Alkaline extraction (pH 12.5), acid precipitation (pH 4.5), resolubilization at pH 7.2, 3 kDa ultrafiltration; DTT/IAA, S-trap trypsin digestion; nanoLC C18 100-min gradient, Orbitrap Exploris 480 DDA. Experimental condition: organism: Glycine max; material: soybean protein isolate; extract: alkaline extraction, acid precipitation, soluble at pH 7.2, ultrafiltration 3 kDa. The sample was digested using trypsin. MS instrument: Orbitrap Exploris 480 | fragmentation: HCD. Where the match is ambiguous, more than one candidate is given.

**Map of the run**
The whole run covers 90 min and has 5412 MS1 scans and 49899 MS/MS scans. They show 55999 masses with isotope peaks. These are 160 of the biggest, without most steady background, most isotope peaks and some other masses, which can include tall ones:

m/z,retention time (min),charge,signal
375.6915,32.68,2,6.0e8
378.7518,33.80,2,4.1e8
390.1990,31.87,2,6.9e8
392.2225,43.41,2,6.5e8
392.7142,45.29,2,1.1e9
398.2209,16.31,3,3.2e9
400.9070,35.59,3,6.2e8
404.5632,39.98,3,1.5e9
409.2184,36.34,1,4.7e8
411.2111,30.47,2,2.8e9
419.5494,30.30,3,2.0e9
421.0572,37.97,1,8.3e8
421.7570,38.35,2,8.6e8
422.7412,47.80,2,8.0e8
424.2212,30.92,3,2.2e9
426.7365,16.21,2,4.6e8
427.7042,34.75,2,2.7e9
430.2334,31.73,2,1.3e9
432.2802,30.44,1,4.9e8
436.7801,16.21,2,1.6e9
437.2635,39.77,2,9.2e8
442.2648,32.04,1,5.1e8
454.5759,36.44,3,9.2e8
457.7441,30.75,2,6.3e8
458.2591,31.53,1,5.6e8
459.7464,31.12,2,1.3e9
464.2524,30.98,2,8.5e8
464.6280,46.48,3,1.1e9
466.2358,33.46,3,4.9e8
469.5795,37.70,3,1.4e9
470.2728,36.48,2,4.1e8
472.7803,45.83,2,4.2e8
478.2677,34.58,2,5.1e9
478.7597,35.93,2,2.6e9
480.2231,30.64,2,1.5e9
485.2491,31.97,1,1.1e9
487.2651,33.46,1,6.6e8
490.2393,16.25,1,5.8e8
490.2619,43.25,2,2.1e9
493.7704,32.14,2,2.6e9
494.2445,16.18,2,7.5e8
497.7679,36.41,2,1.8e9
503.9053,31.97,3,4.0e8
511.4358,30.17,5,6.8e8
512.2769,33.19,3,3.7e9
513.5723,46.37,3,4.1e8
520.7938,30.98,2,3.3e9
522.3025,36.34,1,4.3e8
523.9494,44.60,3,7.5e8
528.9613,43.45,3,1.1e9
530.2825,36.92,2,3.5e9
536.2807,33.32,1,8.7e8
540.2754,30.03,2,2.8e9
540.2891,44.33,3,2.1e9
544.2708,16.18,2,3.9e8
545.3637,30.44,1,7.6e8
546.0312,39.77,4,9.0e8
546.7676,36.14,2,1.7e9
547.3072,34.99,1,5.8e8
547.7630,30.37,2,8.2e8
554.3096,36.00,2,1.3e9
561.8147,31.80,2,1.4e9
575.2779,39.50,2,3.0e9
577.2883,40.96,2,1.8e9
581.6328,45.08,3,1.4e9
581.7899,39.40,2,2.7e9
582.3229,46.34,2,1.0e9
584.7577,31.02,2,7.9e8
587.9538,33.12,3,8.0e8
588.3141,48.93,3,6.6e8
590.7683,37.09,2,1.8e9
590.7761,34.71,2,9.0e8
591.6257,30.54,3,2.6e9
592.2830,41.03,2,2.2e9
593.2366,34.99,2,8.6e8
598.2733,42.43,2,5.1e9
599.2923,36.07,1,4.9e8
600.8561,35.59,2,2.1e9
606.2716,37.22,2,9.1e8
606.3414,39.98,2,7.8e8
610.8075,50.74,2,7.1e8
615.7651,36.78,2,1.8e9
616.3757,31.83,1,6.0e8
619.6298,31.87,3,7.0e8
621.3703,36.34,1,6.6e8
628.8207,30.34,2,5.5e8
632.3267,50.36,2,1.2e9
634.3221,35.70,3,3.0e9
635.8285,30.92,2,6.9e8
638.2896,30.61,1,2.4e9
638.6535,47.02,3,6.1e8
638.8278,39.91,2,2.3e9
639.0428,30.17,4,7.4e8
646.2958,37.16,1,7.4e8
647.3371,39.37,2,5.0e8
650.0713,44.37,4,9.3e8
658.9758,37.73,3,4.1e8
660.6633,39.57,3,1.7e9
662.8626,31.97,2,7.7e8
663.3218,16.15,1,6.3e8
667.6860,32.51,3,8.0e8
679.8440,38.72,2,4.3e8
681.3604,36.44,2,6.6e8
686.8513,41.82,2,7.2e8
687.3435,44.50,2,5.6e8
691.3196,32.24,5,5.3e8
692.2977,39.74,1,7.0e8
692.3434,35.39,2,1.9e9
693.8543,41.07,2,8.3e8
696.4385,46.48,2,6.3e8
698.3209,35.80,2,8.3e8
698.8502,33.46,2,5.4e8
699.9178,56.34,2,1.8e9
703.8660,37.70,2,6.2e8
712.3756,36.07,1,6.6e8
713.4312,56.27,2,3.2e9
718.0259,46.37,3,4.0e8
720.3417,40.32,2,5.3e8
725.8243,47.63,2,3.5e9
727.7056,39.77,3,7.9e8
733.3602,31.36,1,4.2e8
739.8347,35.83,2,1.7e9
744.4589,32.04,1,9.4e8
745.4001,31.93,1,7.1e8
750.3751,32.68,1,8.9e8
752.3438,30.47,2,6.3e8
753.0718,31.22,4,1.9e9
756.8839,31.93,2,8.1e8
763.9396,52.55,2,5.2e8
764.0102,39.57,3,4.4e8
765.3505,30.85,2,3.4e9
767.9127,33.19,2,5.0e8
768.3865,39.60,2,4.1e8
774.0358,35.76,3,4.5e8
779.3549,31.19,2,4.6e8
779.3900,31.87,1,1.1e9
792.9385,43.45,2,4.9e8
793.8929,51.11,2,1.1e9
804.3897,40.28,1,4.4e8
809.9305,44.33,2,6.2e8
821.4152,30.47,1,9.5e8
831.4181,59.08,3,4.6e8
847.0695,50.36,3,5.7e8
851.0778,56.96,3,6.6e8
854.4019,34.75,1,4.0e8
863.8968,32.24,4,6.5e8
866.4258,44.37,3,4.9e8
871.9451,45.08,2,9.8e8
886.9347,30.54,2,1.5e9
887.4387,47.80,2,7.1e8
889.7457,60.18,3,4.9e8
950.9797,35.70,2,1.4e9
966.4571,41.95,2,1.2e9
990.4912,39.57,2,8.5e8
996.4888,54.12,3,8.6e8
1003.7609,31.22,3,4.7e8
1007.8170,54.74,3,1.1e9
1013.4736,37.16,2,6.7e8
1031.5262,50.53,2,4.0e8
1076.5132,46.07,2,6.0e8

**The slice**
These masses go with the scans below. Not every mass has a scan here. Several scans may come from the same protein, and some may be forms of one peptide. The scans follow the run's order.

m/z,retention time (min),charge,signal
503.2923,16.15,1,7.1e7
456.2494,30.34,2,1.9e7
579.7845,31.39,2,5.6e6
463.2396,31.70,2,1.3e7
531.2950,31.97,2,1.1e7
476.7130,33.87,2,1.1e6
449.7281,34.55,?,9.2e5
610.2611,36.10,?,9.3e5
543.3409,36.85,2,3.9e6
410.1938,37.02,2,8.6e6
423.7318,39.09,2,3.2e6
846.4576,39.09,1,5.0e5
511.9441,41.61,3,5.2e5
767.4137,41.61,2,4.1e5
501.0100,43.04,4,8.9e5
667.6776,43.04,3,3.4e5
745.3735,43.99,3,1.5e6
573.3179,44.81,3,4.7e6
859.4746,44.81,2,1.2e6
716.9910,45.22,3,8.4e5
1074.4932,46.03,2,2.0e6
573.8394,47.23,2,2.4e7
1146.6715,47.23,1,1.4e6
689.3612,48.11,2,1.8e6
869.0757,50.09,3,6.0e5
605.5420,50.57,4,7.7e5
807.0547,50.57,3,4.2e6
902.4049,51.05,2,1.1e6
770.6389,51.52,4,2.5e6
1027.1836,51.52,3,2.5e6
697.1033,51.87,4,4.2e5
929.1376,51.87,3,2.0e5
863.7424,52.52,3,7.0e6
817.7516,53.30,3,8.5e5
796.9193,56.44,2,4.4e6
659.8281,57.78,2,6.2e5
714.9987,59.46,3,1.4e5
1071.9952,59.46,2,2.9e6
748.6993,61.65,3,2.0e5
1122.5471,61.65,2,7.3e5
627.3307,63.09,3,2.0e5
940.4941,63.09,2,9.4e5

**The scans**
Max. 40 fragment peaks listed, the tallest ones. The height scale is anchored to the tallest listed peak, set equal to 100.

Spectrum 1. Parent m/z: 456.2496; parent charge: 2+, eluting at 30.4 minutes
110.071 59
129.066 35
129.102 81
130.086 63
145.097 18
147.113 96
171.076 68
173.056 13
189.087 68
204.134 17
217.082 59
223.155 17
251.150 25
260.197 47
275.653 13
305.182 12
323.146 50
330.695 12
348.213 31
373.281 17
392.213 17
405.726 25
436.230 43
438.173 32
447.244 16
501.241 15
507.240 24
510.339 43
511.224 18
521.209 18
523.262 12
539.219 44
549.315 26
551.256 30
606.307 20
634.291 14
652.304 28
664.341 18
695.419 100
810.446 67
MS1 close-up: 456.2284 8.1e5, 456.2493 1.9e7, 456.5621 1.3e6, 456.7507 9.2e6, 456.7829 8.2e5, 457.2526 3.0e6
Matched peaks: 147.11 (y1); 260.20 (y2); 373.28 (y3); 510.34 (y4); 695.42 (y6); 348.21 (y6(2+)); 810.45 (y7); 405.73 (y7(2+)); 217.08 (b2); 539.22 (b5); 652.30 (b6); 129.10 (y1-H2O); 130.09 (y1-NH3); 521.21 (b5-H2O); 634.29 (b6-H2O); 189.09 (a2); 511.22 (a5); 447.24 (p-H2O(2+)); 173.06 (int DG); 223.16 (int HI-CO); 251.15 (int HI); 323.15 (int GQH); 436.23 (int GQHI); 438.17 (int DGQH); 110.07 (immonium H)
Ranked matches:
1) TDGQHILK (firm, 99%)

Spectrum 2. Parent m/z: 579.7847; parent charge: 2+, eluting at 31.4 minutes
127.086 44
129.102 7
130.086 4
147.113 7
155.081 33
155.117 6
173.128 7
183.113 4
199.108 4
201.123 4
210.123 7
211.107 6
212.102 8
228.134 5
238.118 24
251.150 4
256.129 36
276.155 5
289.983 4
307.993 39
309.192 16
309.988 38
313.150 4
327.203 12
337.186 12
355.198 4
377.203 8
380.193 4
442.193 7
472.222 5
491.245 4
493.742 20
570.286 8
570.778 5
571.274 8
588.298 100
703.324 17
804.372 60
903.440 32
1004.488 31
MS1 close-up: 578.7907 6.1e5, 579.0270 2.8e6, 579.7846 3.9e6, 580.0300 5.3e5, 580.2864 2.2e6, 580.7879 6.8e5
Matched peaks: 147.11 (y1); 276.16 (y2); 377.20 (y3); 491.25 (y4); 588.30 (y5); 703.32 (y6); 804.37 (y7); 903.44 (y8); 1004.49 (y9); 155.08 (b2); 256.13 (b3); 355.20 (b4); 571.27 (b6); 129.10 (y1-H2O); 130.09 (y1-NH3); 570.29 (y5-H2O); 493.74 (y9-H2O(2+)); 238.12 (b3-H2O); 337.19 (b4-H2O); 127.09 (a2); 228.13 (a3); 327.20 (a4); 570.78 (p-H2O(2+)); 173.13 (int TV-CO); 183.11 (int TV-H2O); 199.11 (int PT); 201.12 (int TV); 212.10 (int PN); 313.15 (int PNT); 442.19 (int PNTE)
Ranked matches:
1) GPTVTDPNTEK (firm, 99%)

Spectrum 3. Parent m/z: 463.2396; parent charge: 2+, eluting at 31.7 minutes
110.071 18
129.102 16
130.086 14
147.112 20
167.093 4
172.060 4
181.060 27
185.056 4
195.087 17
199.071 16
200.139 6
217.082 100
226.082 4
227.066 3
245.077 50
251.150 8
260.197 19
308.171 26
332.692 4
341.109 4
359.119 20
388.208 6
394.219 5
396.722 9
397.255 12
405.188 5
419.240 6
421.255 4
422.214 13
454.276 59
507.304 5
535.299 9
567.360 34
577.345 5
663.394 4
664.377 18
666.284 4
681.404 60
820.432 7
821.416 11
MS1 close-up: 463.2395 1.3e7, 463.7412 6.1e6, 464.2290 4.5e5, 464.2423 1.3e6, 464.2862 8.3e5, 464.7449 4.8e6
Matched peaks: 147.11 (y1); 260.20 (y2); 397.26 (y3); 454.28 (y4); 567.36 (y5); 681.40 (y6); 245.08 (b2); 359.12 (b3); 666.28 (b6); 129.10 (y1-H2O); 130.09 (y1-NH3); 664.38 (y6-NH3); 332.69 (y6-NH3(2+)); 396.72 (y7-H2O(2+)); 227.07 (b2-H2O); 341.11 (b3-H2O); 217.08 (a2); 167.09 (int GH-CO); 195.09 (int GH); 251.15 (int HL); 308.17 (int LGH); 421.26 (int LGHL); 422.21 (int NLGH); 110.07 (immonium H)
Ranked matches:
1) DENLGHLK (firm, 99%)

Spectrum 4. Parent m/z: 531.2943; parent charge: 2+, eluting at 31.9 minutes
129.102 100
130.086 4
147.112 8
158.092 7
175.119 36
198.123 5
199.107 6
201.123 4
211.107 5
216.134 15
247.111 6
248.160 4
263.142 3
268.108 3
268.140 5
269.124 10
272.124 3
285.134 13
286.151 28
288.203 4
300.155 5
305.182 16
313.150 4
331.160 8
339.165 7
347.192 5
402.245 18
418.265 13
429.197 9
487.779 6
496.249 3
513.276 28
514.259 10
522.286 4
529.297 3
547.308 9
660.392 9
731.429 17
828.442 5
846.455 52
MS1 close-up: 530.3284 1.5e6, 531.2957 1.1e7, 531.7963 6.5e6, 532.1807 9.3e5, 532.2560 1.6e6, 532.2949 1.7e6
Matched peaks: 147.11 (y1); 248.16 (y2); 305.18 (y3); 418.27 (y4); 547.31 (y5); 660.39 (y6); 731.43 (y7); 846.46 (y8); 487.78 (y9(2+)); 216.13 (b2); 331.16 (b3); 129.10 (y1-H2O); 130.09 (y1-NH3); 529.30 (y5-H2O); 828.44 (y8-H2O); 198.12 (b2-H2O); 199.11 (b2-NH3); 313.15 (b3-H2O); 522.29 (p-H2O(2+)); 300.16 (int DAL); 429.20 (int DALE)
Ranked matches:
1) SKDALEIGTK (firm, 99%)

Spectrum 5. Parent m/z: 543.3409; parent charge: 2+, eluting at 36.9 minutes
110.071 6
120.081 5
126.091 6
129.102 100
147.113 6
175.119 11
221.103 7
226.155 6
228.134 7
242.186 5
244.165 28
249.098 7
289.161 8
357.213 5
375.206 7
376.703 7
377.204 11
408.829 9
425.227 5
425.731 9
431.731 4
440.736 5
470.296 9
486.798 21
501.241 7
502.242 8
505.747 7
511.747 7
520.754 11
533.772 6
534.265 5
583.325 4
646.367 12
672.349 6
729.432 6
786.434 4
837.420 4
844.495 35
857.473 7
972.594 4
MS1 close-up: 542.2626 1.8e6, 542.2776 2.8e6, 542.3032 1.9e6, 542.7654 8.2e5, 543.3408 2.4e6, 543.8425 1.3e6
Matched peaks: 147.11 (y1); 244.17 (y2); 375.21 (y3); 844.50 (y8); 972.59 (y9); 486.80 (y9(2+)); 242.19 (b2); 129.10 (y1-H2O); 226.16 (y2-H2O); 357.21 (int GTVV)
Ranked matches:
1) IKGTVVLMPK (firm, 99%)

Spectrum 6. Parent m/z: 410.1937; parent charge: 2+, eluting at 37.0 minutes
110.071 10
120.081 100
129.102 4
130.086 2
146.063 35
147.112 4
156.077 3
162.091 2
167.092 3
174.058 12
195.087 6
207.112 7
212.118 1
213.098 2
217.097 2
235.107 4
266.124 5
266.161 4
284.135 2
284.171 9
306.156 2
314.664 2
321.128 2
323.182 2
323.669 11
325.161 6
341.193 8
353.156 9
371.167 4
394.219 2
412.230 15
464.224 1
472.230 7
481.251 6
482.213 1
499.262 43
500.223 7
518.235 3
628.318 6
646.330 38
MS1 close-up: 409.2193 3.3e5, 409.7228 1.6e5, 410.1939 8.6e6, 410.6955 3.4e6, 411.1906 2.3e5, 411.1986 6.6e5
Matched peaks: 147.11 (y1); 284.17 (y2); 341.19 (y3); 412.23 (y4); 499.26 (y5); 646.33 (y6); 323.67 (y6(2+)); 174.06 (b1); 321.13 (b2); 129.10 (y1-H2O); 130.09 (y1-NH3); 266.16 (y2-H2O); 323.18 (y3-H2O); 394.22 (y4-H2O); 481.25 (y5-H2O); 628.32 (y6-H2O); 314.66 (y6-H2O(2+)); 146.06 (a1); 167.09 (int GH-CO); 195.09 (int GH); 207.11 (int FS-CO); 217.10 (int FS-H2O); 235.11 (int FS); 266.12 (int AGH); 353.16 (int SAGH); 110.07 (immonium H); 120.08 (immonium F)
Ranked matches:
1) (ac)-MFSAGHK (firm, 99%)

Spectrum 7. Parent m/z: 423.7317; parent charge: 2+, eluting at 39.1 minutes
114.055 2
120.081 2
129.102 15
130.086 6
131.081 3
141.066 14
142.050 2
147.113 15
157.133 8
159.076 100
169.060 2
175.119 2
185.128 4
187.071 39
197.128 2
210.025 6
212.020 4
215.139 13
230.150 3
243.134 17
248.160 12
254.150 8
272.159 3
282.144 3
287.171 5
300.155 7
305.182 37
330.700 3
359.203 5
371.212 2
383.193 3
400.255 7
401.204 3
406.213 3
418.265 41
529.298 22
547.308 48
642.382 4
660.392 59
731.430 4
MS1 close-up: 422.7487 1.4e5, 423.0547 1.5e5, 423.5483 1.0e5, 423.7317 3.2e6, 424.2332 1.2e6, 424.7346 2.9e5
Against scan 4, this peptide measures about 215.13 Da lighter. Shared peaks include that scan's y1, y2, y3, y4, y5, y6 and y7.
Matched peaks: 147.11 (y1); 248.16 (y2); 305.18 (y3); 418.27 (y4); 547.31 (y5); 660.39 (y6); 330.70 (y6(2+)); 731.43 (y7); 187.07 (b2); 300.16 (b3); 129.10 (y1-H2O); 130.09 (y1-NH3); 230.15 (y2-H2O); 287.17 (y3-H2O); 400.26 (y4-H2O); 529.30 (y5-H2O); 642.38 (y6-H2O); 169.06 (b2-H2O); 282.14 (b3-H2O); 159.08 (a2); 272.16 (a3); 157.13 (int AL-CO); 185.13 (int AL); 215.14 (int LE-CO); 243.13 (int LE); 401.20 (int EIGT)
Ranked matches:
1) DALEIGTK (firm, 99%)

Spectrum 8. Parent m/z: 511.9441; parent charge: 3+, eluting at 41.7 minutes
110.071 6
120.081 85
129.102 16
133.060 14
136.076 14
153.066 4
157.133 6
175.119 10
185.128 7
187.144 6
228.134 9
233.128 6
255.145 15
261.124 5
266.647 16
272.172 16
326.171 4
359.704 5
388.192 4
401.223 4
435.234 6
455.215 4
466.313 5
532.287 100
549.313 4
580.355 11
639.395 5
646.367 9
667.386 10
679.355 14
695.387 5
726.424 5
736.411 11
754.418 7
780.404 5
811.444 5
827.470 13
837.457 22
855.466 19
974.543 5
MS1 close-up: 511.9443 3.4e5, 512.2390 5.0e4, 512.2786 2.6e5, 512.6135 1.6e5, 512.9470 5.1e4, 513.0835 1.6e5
Matched peaks: 175.12 (y1); 272.17 (y2); 435.23 (y3); 532.29 (y4); 266.65 (y4(2+)); 679.36 (y5); 780.40 (y6); 466.31 (b4); 580.36 (b6); 667.39 (b7); 754.42 (b8); 855.47 (b9); 255.15 (y2-NH3); 736.41 (b8-H2O); 837.46 (b9-H2O); 639.40 (a7); 726.42 (a8); 827.47 (a9); 228.13 (int LGG); 233.13 (int PY-CO); 261.12 (int PY); 120.08 (immonium F); 136.08 (immonium Y)
Ranked matches:
1) RPVLGGSSTFPYPR (firm, 99%)

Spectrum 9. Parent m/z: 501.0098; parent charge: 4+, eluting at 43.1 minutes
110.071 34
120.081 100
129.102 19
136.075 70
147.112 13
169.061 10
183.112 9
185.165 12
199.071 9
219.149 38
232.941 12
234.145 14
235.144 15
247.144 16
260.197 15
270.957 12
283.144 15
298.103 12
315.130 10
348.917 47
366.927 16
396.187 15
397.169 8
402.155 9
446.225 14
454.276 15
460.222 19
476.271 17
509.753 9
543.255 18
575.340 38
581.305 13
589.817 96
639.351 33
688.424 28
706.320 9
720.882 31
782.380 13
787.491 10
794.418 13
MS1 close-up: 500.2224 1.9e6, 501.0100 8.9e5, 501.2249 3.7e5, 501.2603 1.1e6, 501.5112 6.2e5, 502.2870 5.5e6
Compared with scan 3, this peptide measures about 1075.55 Da heavier. Recurring here: that scan's y1, y2 and y4.
Matched peaks: 147.11 (y1); 260.20 (y2); 454.28 (y4); 589.82 (y10(2+)); 639.35 (y11(2+)); 720.88 (y12(2+)); 794.42 (y13(2+)); 315.13 (b3); 129.10 (y1-H2O); 581.31 (y10-NH3(2+)); 169.06 (b2-NH3); 298.10 (b3-NH3); 396.19 (b4-H2O); 397.17 (b4-NH3); 543.26 (b5-H2O); 706.32 (b6-H2O); 219.15 (int VF-CO); 247.14 (int VF); 110.07 (immonium H); 120.08 (immonium F); 136.08 (immonium Y)
Ranked matches:
1) QGEVFYVPRDENLGHLK (firm, 99%)

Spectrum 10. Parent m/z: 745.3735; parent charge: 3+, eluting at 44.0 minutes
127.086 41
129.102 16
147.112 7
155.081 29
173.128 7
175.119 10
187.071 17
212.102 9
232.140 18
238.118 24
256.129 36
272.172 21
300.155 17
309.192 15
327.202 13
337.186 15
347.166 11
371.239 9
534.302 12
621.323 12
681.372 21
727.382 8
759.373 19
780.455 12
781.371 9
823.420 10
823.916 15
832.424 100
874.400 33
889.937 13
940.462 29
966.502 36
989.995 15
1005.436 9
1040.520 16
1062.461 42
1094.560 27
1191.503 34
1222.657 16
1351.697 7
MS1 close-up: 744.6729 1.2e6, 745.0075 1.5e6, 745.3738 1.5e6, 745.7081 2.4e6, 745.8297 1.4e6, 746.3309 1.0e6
Against scan 2, this peptide measures about 1075.54 Da heavier. Shared peaks include scan 2's b2 and b3. Shifted by that mass: scan 2's y1 to 1222.66 (y10 here), y2 to 1351.70 (y11 here).
Matched peaks: 175.12 (y1); 272.17 (y2); 371.24 (y3); 534.30 (y4); 681.37 (y5); 966.50 (y8); 1094.56 (y9); 1222.66 (y10); 1351.70 (y11); 832.42 (y14(2+)); 889.94 (y15(2+)); 940.46 (y16(2+)); 990.00 (y17(2+)); 1040.52 (y18(2+)); 155.08 (b2); 256.13 (b3); 823.42 (y14-H2O(2+)); 823.92 (y14-NH3(2+)); 238.12 (b3-H2O); 337.19 (b4-H2O); 127.09 (a2); 212.10 (int PN)
Ranked matches:
1) GPTVTDPNTEKQGEVFYVPR (firm, 99%)
Apparently also in the isolation window: DAIEGMNGQDLDGR/2 at m/z 745.83, with 187.07 (b2); 232.14 (y2); 300.16 (b3); 347.17 (y3); 874.40 (y8); 1005.44 (y9); 1062.46 (y10); 1191.50 (y11)

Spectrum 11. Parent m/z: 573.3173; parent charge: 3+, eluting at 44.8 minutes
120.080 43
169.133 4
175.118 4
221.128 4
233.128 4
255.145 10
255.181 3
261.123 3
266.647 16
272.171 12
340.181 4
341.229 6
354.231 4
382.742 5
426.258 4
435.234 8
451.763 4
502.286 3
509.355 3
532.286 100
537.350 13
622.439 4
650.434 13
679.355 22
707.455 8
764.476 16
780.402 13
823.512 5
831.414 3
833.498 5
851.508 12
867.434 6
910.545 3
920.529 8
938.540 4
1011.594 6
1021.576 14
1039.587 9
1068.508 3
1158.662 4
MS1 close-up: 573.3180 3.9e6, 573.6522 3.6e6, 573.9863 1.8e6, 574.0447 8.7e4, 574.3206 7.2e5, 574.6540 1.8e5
Relative to scan 8, the neutral mass is about 184.12 Da heavier. Recurring here: that scan's y1, y2, y3, y4, y4(2+), y5 and y6. Moved by the same mass: scan 8's b4 to 650.43 (b6 here), b6 to 764.48 (b8 here), b7 to 851.51 (b9 here), b8 to 938.54 (b10 here), b9 to 1039.59 (b11 here).
Matched peaks: 175.12 (y1); 272.17 (y2); 435.23 (y3); 532.29 (y4); 266.65 (y4(2+)); 679.36 (y5); 340.18 (y5(2+)); 780.40 (y6); 867.43 (y7); 1068.51 (y10); 341.23 (b3); 537.35 (b5); 650.43 (b6); 707.46 (b7); 354.23 (b7(2+)); 764.48 (b8); 382.74 (b8(2+)); 851.51 (b9); 426.26 (b9(2+)); 938.54 (b10); 1039.59 (b11); 255.15 (y2-NH3); 833.50 (b9-H2O); 920.53 (b10-H2O); 1021.58 (b11-H2O); 509.36 (a5); 622.44 (a6); 823.51 (a9); 910.55 (a10); 1011.59 (a11); 233.13 (int PY-CO); 261.12 (int PY); 120.08 (immonium F)
Ranked matches:
1) LARPVLGGSSTFPYPR (firm, 99%)

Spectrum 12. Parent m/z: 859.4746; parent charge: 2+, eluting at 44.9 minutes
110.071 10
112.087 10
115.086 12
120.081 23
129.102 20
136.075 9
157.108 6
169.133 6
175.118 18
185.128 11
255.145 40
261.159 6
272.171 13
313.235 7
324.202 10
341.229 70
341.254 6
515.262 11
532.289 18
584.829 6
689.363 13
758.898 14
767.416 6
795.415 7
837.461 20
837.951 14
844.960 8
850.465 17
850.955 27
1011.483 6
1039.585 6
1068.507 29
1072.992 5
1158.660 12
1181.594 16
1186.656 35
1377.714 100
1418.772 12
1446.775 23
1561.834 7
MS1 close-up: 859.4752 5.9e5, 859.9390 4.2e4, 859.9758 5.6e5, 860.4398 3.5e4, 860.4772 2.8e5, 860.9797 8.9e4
Same neutral mass as scan 11, in a different charge state and at about the same time. The peaks in common include scan 11's b3, b11, y1, y2, y4 and y10.
Matched peaks: 175.12 (y1); 272.17 (y2); 532.29 (y4); 1011.48 (y9); 1068.51 (y10); 1181.59 (y11); 1377.71 (y13); 689.36 (y13(2+)); 767.42 (y14(2+)); 185.13 (b2); 341.23 (b3); 1039.59 (b11); 1186.66 (b12); 1446.78 (b14); 157.11 (y1-H2O); 255.15 (y2-NH3); 515.26 (y4-NH3); 758.90 (y14-NH3(2+)); 324.20 (b3-NH3); 584.83 (b12-H2O(2+)); 313.24 (a3); 1158.66 (a12); 1418.77 (a14); 850.47 (p-H2O(2+)); 850.96 (p-NH3(2+)); 112.09 (immonium R-NH3); 120.08 (immonium F); 136.08 (immonium Y)
Ranked matches:
1) LARPVLGGSSTFPYPR (firm, 99%)

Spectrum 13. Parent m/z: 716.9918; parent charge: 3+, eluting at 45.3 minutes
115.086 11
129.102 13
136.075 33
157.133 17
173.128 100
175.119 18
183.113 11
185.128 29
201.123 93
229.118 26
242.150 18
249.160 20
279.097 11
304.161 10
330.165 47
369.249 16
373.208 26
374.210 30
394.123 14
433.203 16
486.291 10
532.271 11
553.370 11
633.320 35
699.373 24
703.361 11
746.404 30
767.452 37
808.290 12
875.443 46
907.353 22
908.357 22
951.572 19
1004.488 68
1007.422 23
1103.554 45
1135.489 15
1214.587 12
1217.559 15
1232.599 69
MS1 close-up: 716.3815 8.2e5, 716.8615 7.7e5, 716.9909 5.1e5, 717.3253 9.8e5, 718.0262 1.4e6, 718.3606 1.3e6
Matched peaks: 703.36 (y6); 1217.56 (y11); 129.10 (y1-H2O); 249.16 (a2); 136.08 (immonium Y)
Ranked matches:
1) IYDYDVYN(deam)DLGNPDKSEK (tentative, 40%)
2) IYDYDVYNDLGN(deam)PDKSEK (speculative, 20%)

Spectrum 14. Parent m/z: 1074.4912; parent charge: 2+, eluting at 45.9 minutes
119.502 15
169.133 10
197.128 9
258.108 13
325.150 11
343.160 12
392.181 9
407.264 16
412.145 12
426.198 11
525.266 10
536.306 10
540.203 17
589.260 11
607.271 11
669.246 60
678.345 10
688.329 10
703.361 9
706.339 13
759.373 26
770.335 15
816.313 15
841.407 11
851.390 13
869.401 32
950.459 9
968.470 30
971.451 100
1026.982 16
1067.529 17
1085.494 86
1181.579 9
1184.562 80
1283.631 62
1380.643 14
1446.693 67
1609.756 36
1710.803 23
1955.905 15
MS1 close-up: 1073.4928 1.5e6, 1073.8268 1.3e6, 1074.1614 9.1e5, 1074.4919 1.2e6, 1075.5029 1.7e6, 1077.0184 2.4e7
Matched peaks: 703.36 (y6); 392.18 (b3); 1085.49 (y10-NH3)
Ranked matches:
1) IYDYDVYNDLGNPDKSEK (tentative, 60%)

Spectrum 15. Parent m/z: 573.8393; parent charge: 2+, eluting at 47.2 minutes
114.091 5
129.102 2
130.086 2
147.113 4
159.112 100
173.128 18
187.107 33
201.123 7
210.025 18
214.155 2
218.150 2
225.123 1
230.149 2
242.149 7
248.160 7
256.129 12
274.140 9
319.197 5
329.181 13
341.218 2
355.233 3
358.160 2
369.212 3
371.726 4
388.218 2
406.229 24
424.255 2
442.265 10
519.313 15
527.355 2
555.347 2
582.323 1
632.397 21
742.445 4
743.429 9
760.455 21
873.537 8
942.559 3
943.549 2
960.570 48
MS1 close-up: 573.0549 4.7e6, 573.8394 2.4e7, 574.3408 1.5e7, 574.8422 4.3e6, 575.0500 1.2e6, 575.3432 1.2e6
Matched peaks: 147.11 (y1); 248.16 (y2); 319.20 (y3); 406.23 (y4); 519.31 (y5); 632.40 (y6); 760.46 (y7); 873.54 (y8); 960.57 (y9); 187.11 (b2); 274.14 (b3); 129.10 (y1-H2O); 130.09 (y1-NH3); 230.15 (y2-H2O); 388.22 (y4-H2O); 742.45 (y7-H2O); 743.43 (y7-NH3); 371.73 (y7-H2O(2+)); 942.56 (y9-H2O); 943.55 (y9-NH3); 256.13 (b3-H2O); 369.21 (b4-H2O); 159.11 (a2); 173.13 (int SL-CO); 201.12 (int SL); 214.16 (int LQ-CO); 242.15 (int LQ); 329.18 (int SLQ); 355.23 (int LQL); 442.27 (int SLQL)
Ranked matches:
1) SVSLQLISATK (firm, 99%)

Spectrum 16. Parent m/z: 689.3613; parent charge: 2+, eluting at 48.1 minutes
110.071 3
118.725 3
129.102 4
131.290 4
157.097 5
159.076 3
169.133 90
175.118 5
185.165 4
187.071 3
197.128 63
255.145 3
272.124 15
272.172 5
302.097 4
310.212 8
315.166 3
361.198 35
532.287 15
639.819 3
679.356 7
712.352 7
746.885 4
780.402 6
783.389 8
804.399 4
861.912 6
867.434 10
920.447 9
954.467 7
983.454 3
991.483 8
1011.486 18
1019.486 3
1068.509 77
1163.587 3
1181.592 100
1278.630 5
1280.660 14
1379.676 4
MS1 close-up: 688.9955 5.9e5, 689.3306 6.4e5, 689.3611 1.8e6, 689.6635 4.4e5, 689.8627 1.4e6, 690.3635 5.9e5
Relative to scan 8, the neutral mass is about 156.10 Da lighter. Shared peaks include that scan's y1, y2, y4, y5 and y6. Shifted by that mass: that scan's b4 to 310.21 (b3 here).
Matched peaks: 175.12 (y1); 272.17 (y2); 532.29 (y4); 679.36 (y5); 780.40 (y6); 867.43 (y7); 954.47 (y8); 1011.49 (y9); 1068.51 (y10); 1181.59 (y11); 1280.66 (y12); 197.13 (b2); 310.21 (b3); 255.15 (y2-NH3); 1163.59 (y11-H2O); 169.13 (a2); 315.17 (int LGGS)
Ranked matches:
1) PVLGGSSTFPYPR (firm, 99%)

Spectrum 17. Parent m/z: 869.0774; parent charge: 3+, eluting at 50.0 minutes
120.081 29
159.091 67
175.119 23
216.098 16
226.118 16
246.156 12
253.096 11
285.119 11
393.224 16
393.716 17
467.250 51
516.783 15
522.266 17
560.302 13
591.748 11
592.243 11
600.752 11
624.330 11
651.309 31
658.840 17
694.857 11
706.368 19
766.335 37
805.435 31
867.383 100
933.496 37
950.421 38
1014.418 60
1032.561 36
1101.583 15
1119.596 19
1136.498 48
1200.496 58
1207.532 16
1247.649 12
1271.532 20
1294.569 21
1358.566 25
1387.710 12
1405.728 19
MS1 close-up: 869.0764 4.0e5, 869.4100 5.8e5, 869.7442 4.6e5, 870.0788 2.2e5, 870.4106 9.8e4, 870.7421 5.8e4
Matched peaks: 175.12 (y1); 246.16 (y2); 393.22 (y3); 522.27 (y4); 651.31 (y5); 766.34 (y6); 867.38 (y7); 1014.42 (y8); 1200.50 (y9); 600.75 (y9(2+)); 1271.53 (y10); 1358.57 (y11); 950.42 (y16(2+)); 706.37 (b6); 805.44 (b7); 933.50 (b8); 467.25 (b8(2+)); 1032.56 (b9); 516.78 (b9(2+)); 1119.60 (b10); 560.30 (b10(2+)); 1247.65 (b11); 624.33 (b11(2+)); 1405.73 (b13); 1136.50 (y9-CH4SO); 591.75 (y9-H2O(2+)); 592.24 (y9-NH3(2+)); 1294.57 (y11-CH4SO); 1101.58 (b10-H2O); 658.84 (b12-H2O(2+)); 1387.71 (b13-H2O); 694.86 (b13-NH3(2+)); 1207.53 (b21-NH3(2+)); 216.10 (int SQ); 226.12 (int PQ); 120.08 (immonium F); 159.09 (immonium W)
Ranked matches:
1) FPQPHVVQVSQSAWM(ox)TDEEFAR (firm, 99%)

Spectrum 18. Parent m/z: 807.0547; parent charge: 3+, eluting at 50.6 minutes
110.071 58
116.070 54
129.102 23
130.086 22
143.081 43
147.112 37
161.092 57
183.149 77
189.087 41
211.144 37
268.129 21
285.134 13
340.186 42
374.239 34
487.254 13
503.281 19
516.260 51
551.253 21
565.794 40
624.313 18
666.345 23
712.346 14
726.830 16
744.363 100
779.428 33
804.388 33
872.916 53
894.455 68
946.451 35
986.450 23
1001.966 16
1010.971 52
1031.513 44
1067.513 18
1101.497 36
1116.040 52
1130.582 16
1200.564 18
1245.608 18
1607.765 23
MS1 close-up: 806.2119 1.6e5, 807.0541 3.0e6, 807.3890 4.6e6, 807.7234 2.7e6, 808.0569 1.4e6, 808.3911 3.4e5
Matched peaks: 147.11 (y1); 374.24 (y4); 503.28 (y5); 666.35 (y6); 779.43 (y7); 894.46 (y8); 1031.51 (y9); 516.26 (y9(2+)); 1130.58 (y10); 565.79 (y10(2+)); 1245.61 (y11); 1607.77 (y14); 804.39 (y14(2+)); 872.92 (y15(2+)); 946.45 (y16(2+)); 1010.97 (y17(2+)); 1067.51 (y18(2+)); 1116.04 (y19(2+)); 744.36 (y19(3+)); 189.09 (b2); 129.10 (y1-H2O); 130.09 (y1-NH3); 1001.97 (y17-H2O(2+)); 268.13 (b3-H2O); 161.09 (a2); 183.15 (int PI-CO); 211.14 (int PI); 285.13 (int FH); 340.19 (int PIE); 487.25 (int PIEF); 624.31 (int PIEFH); 110.07 (immonium H)
Ranked matches:
1) STPIEFHSFQDVHDLYEGGIK (firm, 99%)

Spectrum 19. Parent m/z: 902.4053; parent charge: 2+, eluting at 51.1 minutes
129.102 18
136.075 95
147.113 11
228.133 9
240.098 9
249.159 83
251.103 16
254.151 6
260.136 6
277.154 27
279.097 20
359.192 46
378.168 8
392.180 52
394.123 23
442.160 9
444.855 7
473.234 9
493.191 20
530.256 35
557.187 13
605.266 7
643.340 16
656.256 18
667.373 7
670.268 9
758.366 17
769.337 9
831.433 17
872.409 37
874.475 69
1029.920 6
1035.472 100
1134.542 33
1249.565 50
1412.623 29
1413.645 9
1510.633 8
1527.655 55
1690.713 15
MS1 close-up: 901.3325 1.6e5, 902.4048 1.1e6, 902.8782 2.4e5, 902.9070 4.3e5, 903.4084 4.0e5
Matched peaks: 147.11 (y1); 359.19 (y3); 473.23 (y4); 530.26 (y5); 643.34 (y6); 758.37 (y7); 872.41 (y8); 1035.47 (y9); 1134.54 (y10); 1249.57 (y11); 1412.62 (y12); 1527.66 (y13); 1690.71 (y14); 277.15 (b2); 392.18 (b3); 670.27 (b5); 769.34 (b6); 129.10 (y1-H2O); 1510.63 (y13-NH3); 249.16 (a2); 251.10 (int YD-CO); 279.10 (int YD); 378.17 (int YDV); 394.12 (int DYD); 442.16 (int YDY); 493.19 (int DYDV); 557.19 (int YDYD); 136.08 (immonium Y)
Ranked matches:
1) IYDYDVYNDLGNPDK (firm, 99%)

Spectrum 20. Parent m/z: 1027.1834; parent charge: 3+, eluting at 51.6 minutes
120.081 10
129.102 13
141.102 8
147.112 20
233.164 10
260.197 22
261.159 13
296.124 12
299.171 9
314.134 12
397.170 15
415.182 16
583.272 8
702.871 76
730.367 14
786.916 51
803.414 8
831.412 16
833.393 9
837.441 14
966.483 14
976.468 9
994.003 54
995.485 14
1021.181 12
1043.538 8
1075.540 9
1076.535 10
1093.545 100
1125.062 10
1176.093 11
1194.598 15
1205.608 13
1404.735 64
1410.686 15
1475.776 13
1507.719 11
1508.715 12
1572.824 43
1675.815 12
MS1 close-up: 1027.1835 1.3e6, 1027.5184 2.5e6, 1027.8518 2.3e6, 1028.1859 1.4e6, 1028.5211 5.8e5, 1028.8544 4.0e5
Matched peaks: 147.11 (y1); 260.20 (y2); 966.48 (y7); 1194.60 (y9); 1404.74 (y11); 702.87 (y11(2+)); 1475.78 (y12); 1572.82 (y13); 786.92 (y13(2+)); 837.44 (y14(2+)); 994.00 (y17(2+)); 1043.54 (y18(2+)); 1125.06 (y19(2+)); 261.16 (b2); 730.37 (b6); 831.41 (b7); 1093.55 (b9); 1507.72 (b13); 1675.82 (b15); 1410.69 (b24(2+)); 129.10 (y1-H2O); 976.47 (b8-H2O); 1075.54 (b9-H2O); 233.16 (a2); 803.41 (a7); 1021.18 (p-H2O(3+)); 296.12 (int PSE-H2O); 314.13 (int PSE); 415.18 (int PSET); 583.27 (int PSETPA); 120.08 (immonium F); 1076.54 (b9-H2O iso1); 1508.72 (b13 iso1)
Ranked matches:
1) IFFANHTYVPSETPAPLVEYREEELK (firm, 99%)

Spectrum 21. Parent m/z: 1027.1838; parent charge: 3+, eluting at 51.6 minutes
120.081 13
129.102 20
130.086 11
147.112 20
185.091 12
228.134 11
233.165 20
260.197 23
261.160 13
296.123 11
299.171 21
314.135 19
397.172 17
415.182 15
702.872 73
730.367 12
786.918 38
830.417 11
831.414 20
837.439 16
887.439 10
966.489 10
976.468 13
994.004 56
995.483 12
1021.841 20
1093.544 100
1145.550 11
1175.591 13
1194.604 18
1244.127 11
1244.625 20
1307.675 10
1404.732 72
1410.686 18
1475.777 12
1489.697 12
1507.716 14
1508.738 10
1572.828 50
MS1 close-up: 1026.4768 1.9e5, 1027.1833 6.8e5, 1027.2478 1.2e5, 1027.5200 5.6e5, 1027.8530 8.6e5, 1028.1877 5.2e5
The same precursor as scan 20 and at about the same time. The peaks in common include that scan's y9, y11, y11(2+), y12, y13, y13(2+), y14(2+) and y17(2+).
Matched peaks: 147.11 (y1); 260.20 (y2); 966.49 (y7); 1194.60 (y9); 1307.68 (y10); 1404.73 (y11); 702.87 (y11(2+)); 1475.78 (y12); 1572.83 (y13); 786.92 (y13(2+)); 837.44 (y14(2+)); 994.00 (y17(2+)); 1175.59 (y20(2+)); 1244.13 (y21(2+)); 261.16 (b2); 730.37 (b6); 831.41 (b7); 1093.54 (b9); 1507.72 (b13); 1410.69 (b24(2+)); 129.10 (y1-H2O); 130.09 (y1-NH3); 976.47 (b8-H2O); 1489.70 (b13-H2O); 233.17 (a2); 185.09 (int PS); 296.12 (int PSE-H2O); 314.14 (int PSE); 415.18 (int PSET); 120.08 (immonium F); 1244.63 (y21(2+) iso1)
Ranked matches:
1) IFFANHTYVPSETPAPLVEYREEELK (firm, 99%)

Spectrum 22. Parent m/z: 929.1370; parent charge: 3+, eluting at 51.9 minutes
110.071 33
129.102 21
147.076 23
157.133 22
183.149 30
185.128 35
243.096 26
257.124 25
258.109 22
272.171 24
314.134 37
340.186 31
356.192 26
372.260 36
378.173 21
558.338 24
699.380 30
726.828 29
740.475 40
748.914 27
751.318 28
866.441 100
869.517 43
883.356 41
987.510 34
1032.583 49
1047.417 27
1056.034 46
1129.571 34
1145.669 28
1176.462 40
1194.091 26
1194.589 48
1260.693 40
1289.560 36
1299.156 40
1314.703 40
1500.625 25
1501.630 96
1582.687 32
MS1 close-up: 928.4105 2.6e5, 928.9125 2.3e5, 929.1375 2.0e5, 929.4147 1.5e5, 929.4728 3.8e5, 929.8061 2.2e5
Compared with scan 18, the neutral mass is about 366.25 Da heavier. Shifted by that mass: scan 18's y4 to 740.48 (y7 here), y5 to 869.52 (y8 here), y6 to 1032.58 (y9 here), y7 to 1145.67 (y10 here), y8 to 1260.69 (y11 here).
Matched peaks: 272.17 (y2); 740.48 (y7); 869.52 (y8); 1032.58 (y9); 1145.67 (y10); 1260.69 (y11); 699.38 (y12(2+)); 748.91 (y13(2+)); 987.51 (y17(2+)); 1056.03 (y18(2+)); 1129.57 (y19(2+)); 1194.09 (y20(2+)); 1299.16 (y22(2+)); 866.44 (y22(3+)); 340.19 (int PIE); 110.07 (immonium H); 1194.59 (y20(2+) iso1)
Ranked matches:
1) STPIEFHSFQDVHDLYEGGIKLPR (firm, 99%)

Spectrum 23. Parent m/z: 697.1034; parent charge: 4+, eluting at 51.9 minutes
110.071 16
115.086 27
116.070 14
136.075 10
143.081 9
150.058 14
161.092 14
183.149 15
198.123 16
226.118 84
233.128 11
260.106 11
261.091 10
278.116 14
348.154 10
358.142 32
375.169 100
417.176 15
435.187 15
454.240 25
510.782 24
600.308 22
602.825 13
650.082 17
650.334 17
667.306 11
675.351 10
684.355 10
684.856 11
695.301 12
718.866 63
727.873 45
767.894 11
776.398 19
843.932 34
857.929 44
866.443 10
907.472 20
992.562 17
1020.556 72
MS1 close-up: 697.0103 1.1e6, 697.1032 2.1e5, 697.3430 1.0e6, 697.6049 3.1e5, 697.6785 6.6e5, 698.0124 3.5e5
Matched peaks: 866.44 (y22(3+)); 650.08 (y22(4+)); 161.09 (a2); 110.07 (immonium H); 136.08 (immonium Y); 650.33 (y22(4+) iso1)
Ranked matches:
1) STPIEFHSFQDVHDLYEGGIKLPR (tentative, 60%)

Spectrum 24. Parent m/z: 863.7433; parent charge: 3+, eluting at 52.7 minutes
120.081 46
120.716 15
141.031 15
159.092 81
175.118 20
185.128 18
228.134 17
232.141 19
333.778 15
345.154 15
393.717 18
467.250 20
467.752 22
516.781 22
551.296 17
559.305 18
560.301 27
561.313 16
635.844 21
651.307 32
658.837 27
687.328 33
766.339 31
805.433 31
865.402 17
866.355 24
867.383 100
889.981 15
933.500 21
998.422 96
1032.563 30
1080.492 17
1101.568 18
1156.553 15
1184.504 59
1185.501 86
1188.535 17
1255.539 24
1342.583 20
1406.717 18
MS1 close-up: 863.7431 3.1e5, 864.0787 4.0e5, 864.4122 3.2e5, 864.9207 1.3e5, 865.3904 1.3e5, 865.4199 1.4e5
Compared with scan 17, the neutral mass is about 16.00 Da lighter. Recurring here: scan 17's b8(2+), b9, b9(2+), b10(2+), y1, y5, y6 and y7. Shifted by that mass: scan 17's y8 to 998.42, y9 to 1184.50, y10 to 1255.54, y11 to 1342.58.
Matched peaks: 175.12 (y1); 651.31 (y5); 766.34 (y6); 867.38 (y7); 998.42 (y8); 1184.50 (y9); 1255.54 (y10); 1342.58 (y11); 805.43 (b7); 933.50 (b8); 467.25 (b8(2+)); 1032.56 (b9); 516.78 (b9(2+)); 560.30 (b10(2+)); 551.30 (b10-H2O(2+)); 658.84 (b12-H2O(2+)); 228.13 (int VQ); 345.15 (int SAW); 561.31 (int PHVVQ); 120.08 (immonium F); 159.09 (immonium W); 467.75 (b8(2+) iso1)
Ranked matches:
1) FPQPHVVQVSQSAWMTDEEFAR (firm, 99%)

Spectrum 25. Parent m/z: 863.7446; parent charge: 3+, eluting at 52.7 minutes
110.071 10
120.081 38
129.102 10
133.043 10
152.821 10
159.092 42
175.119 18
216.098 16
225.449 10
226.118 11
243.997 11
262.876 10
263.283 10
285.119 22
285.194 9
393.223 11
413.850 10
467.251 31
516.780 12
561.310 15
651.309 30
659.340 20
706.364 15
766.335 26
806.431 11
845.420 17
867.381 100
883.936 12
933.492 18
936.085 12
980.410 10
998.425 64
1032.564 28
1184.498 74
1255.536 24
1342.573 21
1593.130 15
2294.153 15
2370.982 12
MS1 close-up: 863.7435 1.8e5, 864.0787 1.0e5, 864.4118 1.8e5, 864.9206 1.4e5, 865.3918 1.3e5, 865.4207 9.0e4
The same precursor as scan 24 and at about the same time. Shared peaks include that scan's y1, y5, y6, y7, y8, y9, y10 and y11.
Matched peaks: 175.12 (y1); 393.22 (y3); 651.31 (y5); 766.34 (y6); 867.38 (y7); 998.43 (y8); 1184.50 (y9); 1255.54 (y10); 1342.57 (y11); 706.36 (b6); 933.49 (b8); 467.25 (b8(2+)); 1032.56 (b9); 516.78 (b9(2+)); 980.41 (y8-H2O); 659.34 (b12-NH3(2+)); 216.10 (int SQ); 226.12 (int PQ); 561.31 (int PHVVQ); 110.07 (immonium H); 120.08 (immonium F); 159.09 (immonium W)
Ranked matches:
1) FPQPHVVQVSQSAWMTDEEFAR (firm, 99%)

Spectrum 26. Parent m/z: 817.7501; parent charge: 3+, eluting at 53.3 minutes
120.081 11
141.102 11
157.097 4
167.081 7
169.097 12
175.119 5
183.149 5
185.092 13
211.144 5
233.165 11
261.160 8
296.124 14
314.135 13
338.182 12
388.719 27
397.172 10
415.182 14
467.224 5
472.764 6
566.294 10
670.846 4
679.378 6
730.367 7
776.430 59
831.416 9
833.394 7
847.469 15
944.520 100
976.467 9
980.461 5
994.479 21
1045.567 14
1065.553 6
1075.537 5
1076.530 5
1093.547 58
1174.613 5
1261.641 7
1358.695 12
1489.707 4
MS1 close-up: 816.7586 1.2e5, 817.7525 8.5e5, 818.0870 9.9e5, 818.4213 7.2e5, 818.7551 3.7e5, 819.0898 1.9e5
Against scan 20, the neutral mass is about 628.30 Da lighter. Shared peaks include that scan's b2, b6, b7 and b9. Moved by the same mass, divided by the ion's charge: scan 20's y7 to 338.18 (y2 here), y9 to 566.29 (y4 here), y11 to 776.43 (y6 here), y11(2+) to 388.72 (y6(2+) here), y12 to 847.47 (y7 here).
Matched peaks: 175.12 (y1); 338.18 (y2); 467.22 (y3); 566.29 (y4); 679.38 (y5); 776.43 (y6); 388.72 (y6(2+)); 847.47 (y7); 944.52 (y8); 472.76 (y8(2+)); 1045.57 (y9); 1174.61 (y10); 1261.64 (y11); 1358.70 (y12); 261.16 (b2); 730.37 (b6); 831.42 (b7); 994.48 (b8); 1093.55 (b9); 670.85 (y12-H2O(2+)); 976.47 (b8-H2O); 1075.54 (b9-H2O); 1076.53 (b9-NH3); 1489.71 (b13-H2O); 233.17 (a2); 1065.55 (a9); 141.10 (int PA-CO); 157.10 (int PS-CO); 167.08 (int PS-H2O); 169.10 (int PA); 183.15 (int PL-CO); 185.09 (int PS); 211.14 (int PL); 296.12 (int PSE-H2O); 314.14 (int PSE); 415.18 (int PSET); 120.08 (immonium F)
Ranked matches:
1) IFFANHTYVPSETPAPLVEYR (firm, 99%)

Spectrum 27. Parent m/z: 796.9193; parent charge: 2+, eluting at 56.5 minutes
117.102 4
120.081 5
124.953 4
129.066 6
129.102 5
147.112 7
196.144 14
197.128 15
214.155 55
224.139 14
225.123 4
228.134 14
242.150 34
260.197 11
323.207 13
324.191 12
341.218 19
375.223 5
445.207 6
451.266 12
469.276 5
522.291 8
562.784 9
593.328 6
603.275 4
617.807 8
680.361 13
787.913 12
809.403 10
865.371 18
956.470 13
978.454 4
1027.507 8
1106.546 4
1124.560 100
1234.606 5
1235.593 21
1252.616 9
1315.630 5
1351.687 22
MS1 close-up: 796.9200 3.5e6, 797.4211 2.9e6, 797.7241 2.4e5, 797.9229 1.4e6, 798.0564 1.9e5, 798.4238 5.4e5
Matched peaks: 147.11 (y1); 260.20 (y2); 375.22 (y3); 522.29 (y4); 593.33 (y5); 680.36 (y6); 809.40 (y7); 956.47 (y8); 1027.51 (y9); 1124.56 (y10); 562.78 (y10(2+)); 1252.62 (y11); 1351.69 (y12); 242.15 (b2); 341.22 (b3); 469.28 (b4); 129.10 (y1-H2O); 1106.55 (y10-H2O); 1234.61 (y11-H2O); 1235.59 (y11-NH3); 617.81 (y11-H2O(2+)); 224.14 (b2-H2O); 225.12 (b2-NH3); 323.21 (b3-H2O); 324.19 (b3-NH3); 451.27 (b4-H2O); 1315.63 (b12-H2O); 214.16 (a2); 787.91 (p-H2O(2+)); 228.13 (int VQ); 445.21 (int PAFE); 603.28 (int PAFESA); 120.08 (immonium F)
Ranked matches:
1) QIVQPAFESAFDLK (firm, 99%)

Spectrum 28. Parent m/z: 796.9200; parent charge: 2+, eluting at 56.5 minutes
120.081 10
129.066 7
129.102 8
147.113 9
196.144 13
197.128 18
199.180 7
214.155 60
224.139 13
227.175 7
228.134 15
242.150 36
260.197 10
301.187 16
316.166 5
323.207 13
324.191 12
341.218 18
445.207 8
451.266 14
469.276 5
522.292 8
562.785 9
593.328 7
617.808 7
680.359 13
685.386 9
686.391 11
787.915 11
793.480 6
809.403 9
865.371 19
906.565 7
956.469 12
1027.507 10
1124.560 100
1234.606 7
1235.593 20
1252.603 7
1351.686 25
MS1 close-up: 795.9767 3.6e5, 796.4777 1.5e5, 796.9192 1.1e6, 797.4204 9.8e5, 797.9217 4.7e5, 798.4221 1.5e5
The same precursor as scan 27 and at about the same time. Recurring here: that scan's y5, y6, y7, y8, y9, y10, y10(2+) and y12.
Matched peaks: 147.11 (y1); 260.20 (y2); 522.29 (y4); 593.33 (y5); 680.36 (y6); 809.40 (y7); 956.47 (y8); 1027.51 (y9); 1124.56 (y10); 562.79 (y10(2+)); 1351.69 (y12); 242.15 (b2); 341.22 (b3); 469.28 (b4); 129.10 (y1-H2O); 1234.61 (y11-H2O); 1235.59 (y11-NH3); 617.81 (y11-H2O(2+)); 224.14 (b2-H2O); 323.21 (b3-H2O); 324.19 (b3-NH3); 451.27 (b4-H2O); 214.16 (a2); 787.92 (p-H2O(2+)); 228.13 (int VQ); 316.17 (int PAF); 445.21 (int PAFE); 120.08 (immonium F)
Ranked matches:
1) QIVQPAFESAFDLK (firm, 99%)

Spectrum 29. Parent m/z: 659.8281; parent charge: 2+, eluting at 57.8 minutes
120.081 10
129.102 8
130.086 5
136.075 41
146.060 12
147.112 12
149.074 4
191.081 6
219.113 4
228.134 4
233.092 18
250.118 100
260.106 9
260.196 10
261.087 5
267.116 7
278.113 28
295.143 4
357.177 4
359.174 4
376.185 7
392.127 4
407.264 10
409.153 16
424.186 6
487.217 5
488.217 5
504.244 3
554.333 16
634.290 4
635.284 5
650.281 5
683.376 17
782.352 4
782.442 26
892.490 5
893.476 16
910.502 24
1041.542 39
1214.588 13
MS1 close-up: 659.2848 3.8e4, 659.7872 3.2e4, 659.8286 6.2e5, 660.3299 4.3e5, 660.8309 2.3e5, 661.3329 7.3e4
Matched peaks: 147.11 (y1); 260.20 (y2); 407.26 (y3); 554.33 (y4); 683.38 (y5); 782.44 (y6); 910.50 (y7); 1041.54 (y8); 278.11 (b2); 409.15 (b3); 129.10 (y1-H2O); 130.09 (y1-NH3); 892.49 (y7-H2O); 893.48 (y7-NH3); 261.09 (b2-NH3); 392.13 (b3-NH3); 250.12 (a2); 228.13 (int QV); 260.11 (int MQ); 295.14 (int FF); 357.18 (int QVE); 359.17 (int MQV); 376.19 (int VEF); 424.19 (int EFF); 488.22 (int MQVE); 504.24 (int QVEF); 120.08 (immonium F); 136.08 (immonium Y)
Ranked matches:
1) NYMQVEFFLK (firm, 99%)

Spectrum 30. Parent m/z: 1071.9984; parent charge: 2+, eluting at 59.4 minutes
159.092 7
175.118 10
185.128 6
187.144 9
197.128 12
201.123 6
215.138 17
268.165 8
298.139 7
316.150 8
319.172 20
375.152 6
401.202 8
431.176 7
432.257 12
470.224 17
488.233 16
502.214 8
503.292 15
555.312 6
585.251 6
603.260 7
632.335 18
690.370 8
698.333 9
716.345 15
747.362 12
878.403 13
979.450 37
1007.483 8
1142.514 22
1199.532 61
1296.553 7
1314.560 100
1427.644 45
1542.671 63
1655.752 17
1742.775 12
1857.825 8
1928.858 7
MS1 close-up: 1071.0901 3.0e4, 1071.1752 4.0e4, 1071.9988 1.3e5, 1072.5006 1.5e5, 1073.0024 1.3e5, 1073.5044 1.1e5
Matched peaks: 175.12 (y1); 319.17 (y3); 432.26 (y4); 503.29 (y5); 632.34 (y6); 747.36 (y7); 878.40 (y8); 979.45 (y9); 1142.51 (y10); 1199.53 (y11); 1314.56 (y12); 1427.64 (y13); 1542.67 (y14); 1655.75 (y15); 1742.78 (y16); 1857.83 (y17); 1928.86 (y18); 215.14 (b2); 401.20 (b4); 488.23 (b5); 716.35 (b7); 1296.55 (y12-H2O); 197.13 (b2-H2O); 268.17 (b3-H2O); 470.22 (b5-H2O); 698.33 (b7-H2O); 187.14 (a2); 185.13 (int AL); 201.12 (int SL); 298.14 (int DSL-H2O); 316.15 (int DSL); 375.15 (int TADS); 431.18 (int DSLD)
Ranked matches:
1) ITADSLDLDGYTMDEALGSR (firm, 99%)

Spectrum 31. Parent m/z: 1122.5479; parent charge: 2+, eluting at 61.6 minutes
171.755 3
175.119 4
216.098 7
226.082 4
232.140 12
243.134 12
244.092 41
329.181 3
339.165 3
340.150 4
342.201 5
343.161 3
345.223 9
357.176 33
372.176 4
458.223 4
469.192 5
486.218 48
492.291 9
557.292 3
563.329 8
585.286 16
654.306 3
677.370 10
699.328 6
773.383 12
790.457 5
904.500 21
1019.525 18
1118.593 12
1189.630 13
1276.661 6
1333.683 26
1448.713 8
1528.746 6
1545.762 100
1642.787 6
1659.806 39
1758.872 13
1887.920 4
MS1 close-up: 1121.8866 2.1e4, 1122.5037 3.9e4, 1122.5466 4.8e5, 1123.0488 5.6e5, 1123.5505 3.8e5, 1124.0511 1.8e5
Matched peaks: 175.12 (y1); 232.14 (y2); 345.22 (y3); 492.29 (y4); 563.33 (y5); 677.37 (y6); 790.46 (y7); 904.50 (y8); 1019.53 (y9); 1118.59 (y10); 1189.63 (y11); 1276.66 (y12); 1333.68 (y13); 1448.71 (y14); 1545.76 (y15); 773.38 (y15(2+)); 1659.81 (y16); 1758.87 (y17); 1887.92 (y18); 244.09 (b2); 357.18 (b3); 486.22 (b4); 585.29 (b5); 699.33 (b6); 1528.75 (y15-NH3); 1642.79 (y16-NH3); 226.08 (b2-H2O); 339.17 (b3-H2O); 340.15 (b3-NH3); 469.19 (b4-NH3); 216.10 (a2); 329.18 (a3); 458.22 (a4); 557.29 (a5); 243.13 (int EL); 342.20 (int LEV); 343.16 (int EVN); 372.18 (int ELE)
Ranked matches:
1) NELEVNPDGSAVDNLNAFLGR (firm, 99%)

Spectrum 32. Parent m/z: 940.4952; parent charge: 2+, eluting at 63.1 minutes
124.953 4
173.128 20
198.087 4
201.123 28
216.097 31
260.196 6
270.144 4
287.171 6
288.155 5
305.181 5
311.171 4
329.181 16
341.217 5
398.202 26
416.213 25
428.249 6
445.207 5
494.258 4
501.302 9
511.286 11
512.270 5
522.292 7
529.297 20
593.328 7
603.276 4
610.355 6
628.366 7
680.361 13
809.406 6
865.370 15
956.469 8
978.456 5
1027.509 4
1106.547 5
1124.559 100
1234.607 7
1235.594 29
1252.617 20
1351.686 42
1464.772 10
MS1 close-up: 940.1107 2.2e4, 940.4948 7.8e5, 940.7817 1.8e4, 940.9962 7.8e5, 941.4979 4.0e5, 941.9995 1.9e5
Compared with scan 28, this peptide measures about 287.15 Da heavier. The peaks in common include scan 28's y4, y5, y6, y7, y8, y9, y10 and y12. Moved by the same mass: that scan's b2 to 529.30 (b5 here), b3 to 628.37 (b6 here).
Matched peaks: 260.20 (y2); 522.29 (y4); 593.33 (y5); 680.36 (y6); 809.41 (y7); 956.47 (y8); 1027.51 (y9); 1124.56 (y10); 1252.62 (y11); 1351.69 (y12); 1464.77 (y13); 201.12 (b2); 288.16 (b3); 416.21 (b4); 529.30 (b5); 628.37 (b6); 1106.55 (y10-H2O); 1234.61 (y11-H2O); 1235.59 (y11-NH3); 270.14 (b3-H2O); 398.20 (b4-H2O); 511.29 (b5-H2O); 512.27 (b5-NH3); 610.36 (b6-H2O); 173.13 (a2); 501.30 (a5); 198.09 (int SQ-H2O); 216.10 (int SQ); 311.17 (int LSQ-H2O); 329.18 (int LSQ); 341.22 (int QIV); 428.25 (int SQIV); 445.21 (int PAFE); 603.28 (int PAFESA)
Ranked matches:
1) SLSQIVQPAFESAFDLK (firm, 99%)

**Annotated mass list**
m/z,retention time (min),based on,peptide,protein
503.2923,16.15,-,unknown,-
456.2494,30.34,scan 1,TDGQHILK,LOX1.1
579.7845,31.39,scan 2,GPTVTDPNTEK,LOX1.1
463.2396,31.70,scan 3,DENLGHLK,LOX1.1
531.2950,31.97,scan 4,SKDALEIGTK,LOX1.1
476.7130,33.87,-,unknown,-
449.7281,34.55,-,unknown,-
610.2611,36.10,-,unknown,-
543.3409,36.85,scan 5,IKGTVVLMPK,LOX1.1 (or a close relative)
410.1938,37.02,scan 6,(ac)-MFSAGHK,LOX1.1
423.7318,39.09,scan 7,DALEIGTK,LOX1.1
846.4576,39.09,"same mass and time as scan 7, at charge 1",DALEIGTK,LOX1.1
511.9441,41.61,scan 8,RPVLGGSSTFPYPR,LOX1.1
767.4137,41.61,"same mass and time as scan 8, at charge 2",RPVLGGSSTFPYPR,LOX1.1
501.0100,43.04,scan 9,QGEVFYVPRDENLGHLK,LOX1.1
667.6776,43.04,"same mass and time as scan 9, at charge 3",QGEVFYVPRDENLGHLK,LOX1.1
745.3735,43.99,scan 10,GPTVTDPNTEKQGEVFYVPR,LOX1.1
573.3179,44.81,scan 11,LARPVLGGSSTFPYPR,LOX1.1
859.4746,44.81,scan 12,LARPVLGGSSTFPYPR,LOX1.1
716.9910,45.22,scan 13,IYDYDVYN(deam)DLGNPDKSEK (only a guess),"LOX1.1, if the peptide is right"
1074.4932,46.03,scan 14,IYDYDVYNDLGNPDKSEK (uncertain),"LOX1.1, if the peptide is right"
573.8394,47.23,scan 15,SVSLQLISATK,LOX1.1
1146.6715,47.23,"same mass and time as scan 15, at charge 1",SVSLQLISATK,LOX1.1
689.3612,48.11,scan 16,PVLGGSSTFPYPR,LOX1.1
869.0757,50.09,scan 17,FPQPHVVQVSQSAWM(ox)TDEEFAR,LOX1.1
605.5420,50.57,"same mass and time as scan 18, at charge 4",STPIEFHSFQDVHDLYEGGIK,LOX1.1
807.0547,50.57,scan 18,STPIEFHSFQDVHDLYEGGIK,LOX1.1
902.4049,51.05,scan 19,IYDYDVYNDLGNPDK,LOX1.1
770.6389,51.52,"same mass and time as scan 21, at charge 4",IFFANHTYVPSETPAPLVEYREEELK,a variant or close relative of LOX1.1
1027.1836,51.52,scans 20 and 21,IFFANHTYVPSETPAPLVEYREEELK,a variant or close relative of LOX1.1
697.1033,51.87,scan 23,STPIEFHSFQDVHDLYEGGIKLPR (uncertain),"LOX1.1, if the peptide is right"
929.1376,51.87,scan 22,STPIEFHSFQDVHDLYEGGIKLPR,LOX1.1
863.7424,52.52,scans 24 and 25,FPQPHVVQVSQSAWMTDEEFAR,LOX1.1
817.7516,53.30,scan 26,IFFANHTYVPSETPAPLVEYR,a variant or close relative of LOX1.1
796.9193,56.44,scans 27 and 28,QIVQPAFESAFDLK,LOX1.1
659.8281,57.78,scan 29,NYMQVEFFLK,LOX1.1
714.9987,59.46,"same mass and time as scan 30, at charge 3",ITADSLDLDGYTMDEALGSR,LOX1.1
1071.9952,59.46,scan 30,ITADSLDLDGYTMDEALGSR,LOX1.1
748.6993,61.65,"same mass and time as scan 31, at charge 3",NELEVNPDGSAVDNLNAFLGR,LOX1.1
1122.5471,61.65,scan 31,NELEVNPDGSAVDNLNAFLGR,LOX1.1
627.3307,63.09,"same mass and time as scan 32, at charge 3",SLSQIVQPAFESAFDLK,LOX1.1
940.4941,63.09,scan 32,SLSQIVQPAFESAFDLK,LOX1.1

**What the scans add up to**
- Scans 1, 2, 3, 4, 5, 6, 7, 8, 9, 10, 11, 12, 15, 16, 17, 18, 19, 20, 21, 22, 24, 25, 26, 27, 28, 29, 30, 31 and 32: 24 peptides of Seed linoleate 13S-lipoxygenase-1 (LOX1.1, P08170) or of its close relatives. Scans 13, 14 and 23 may belong here too.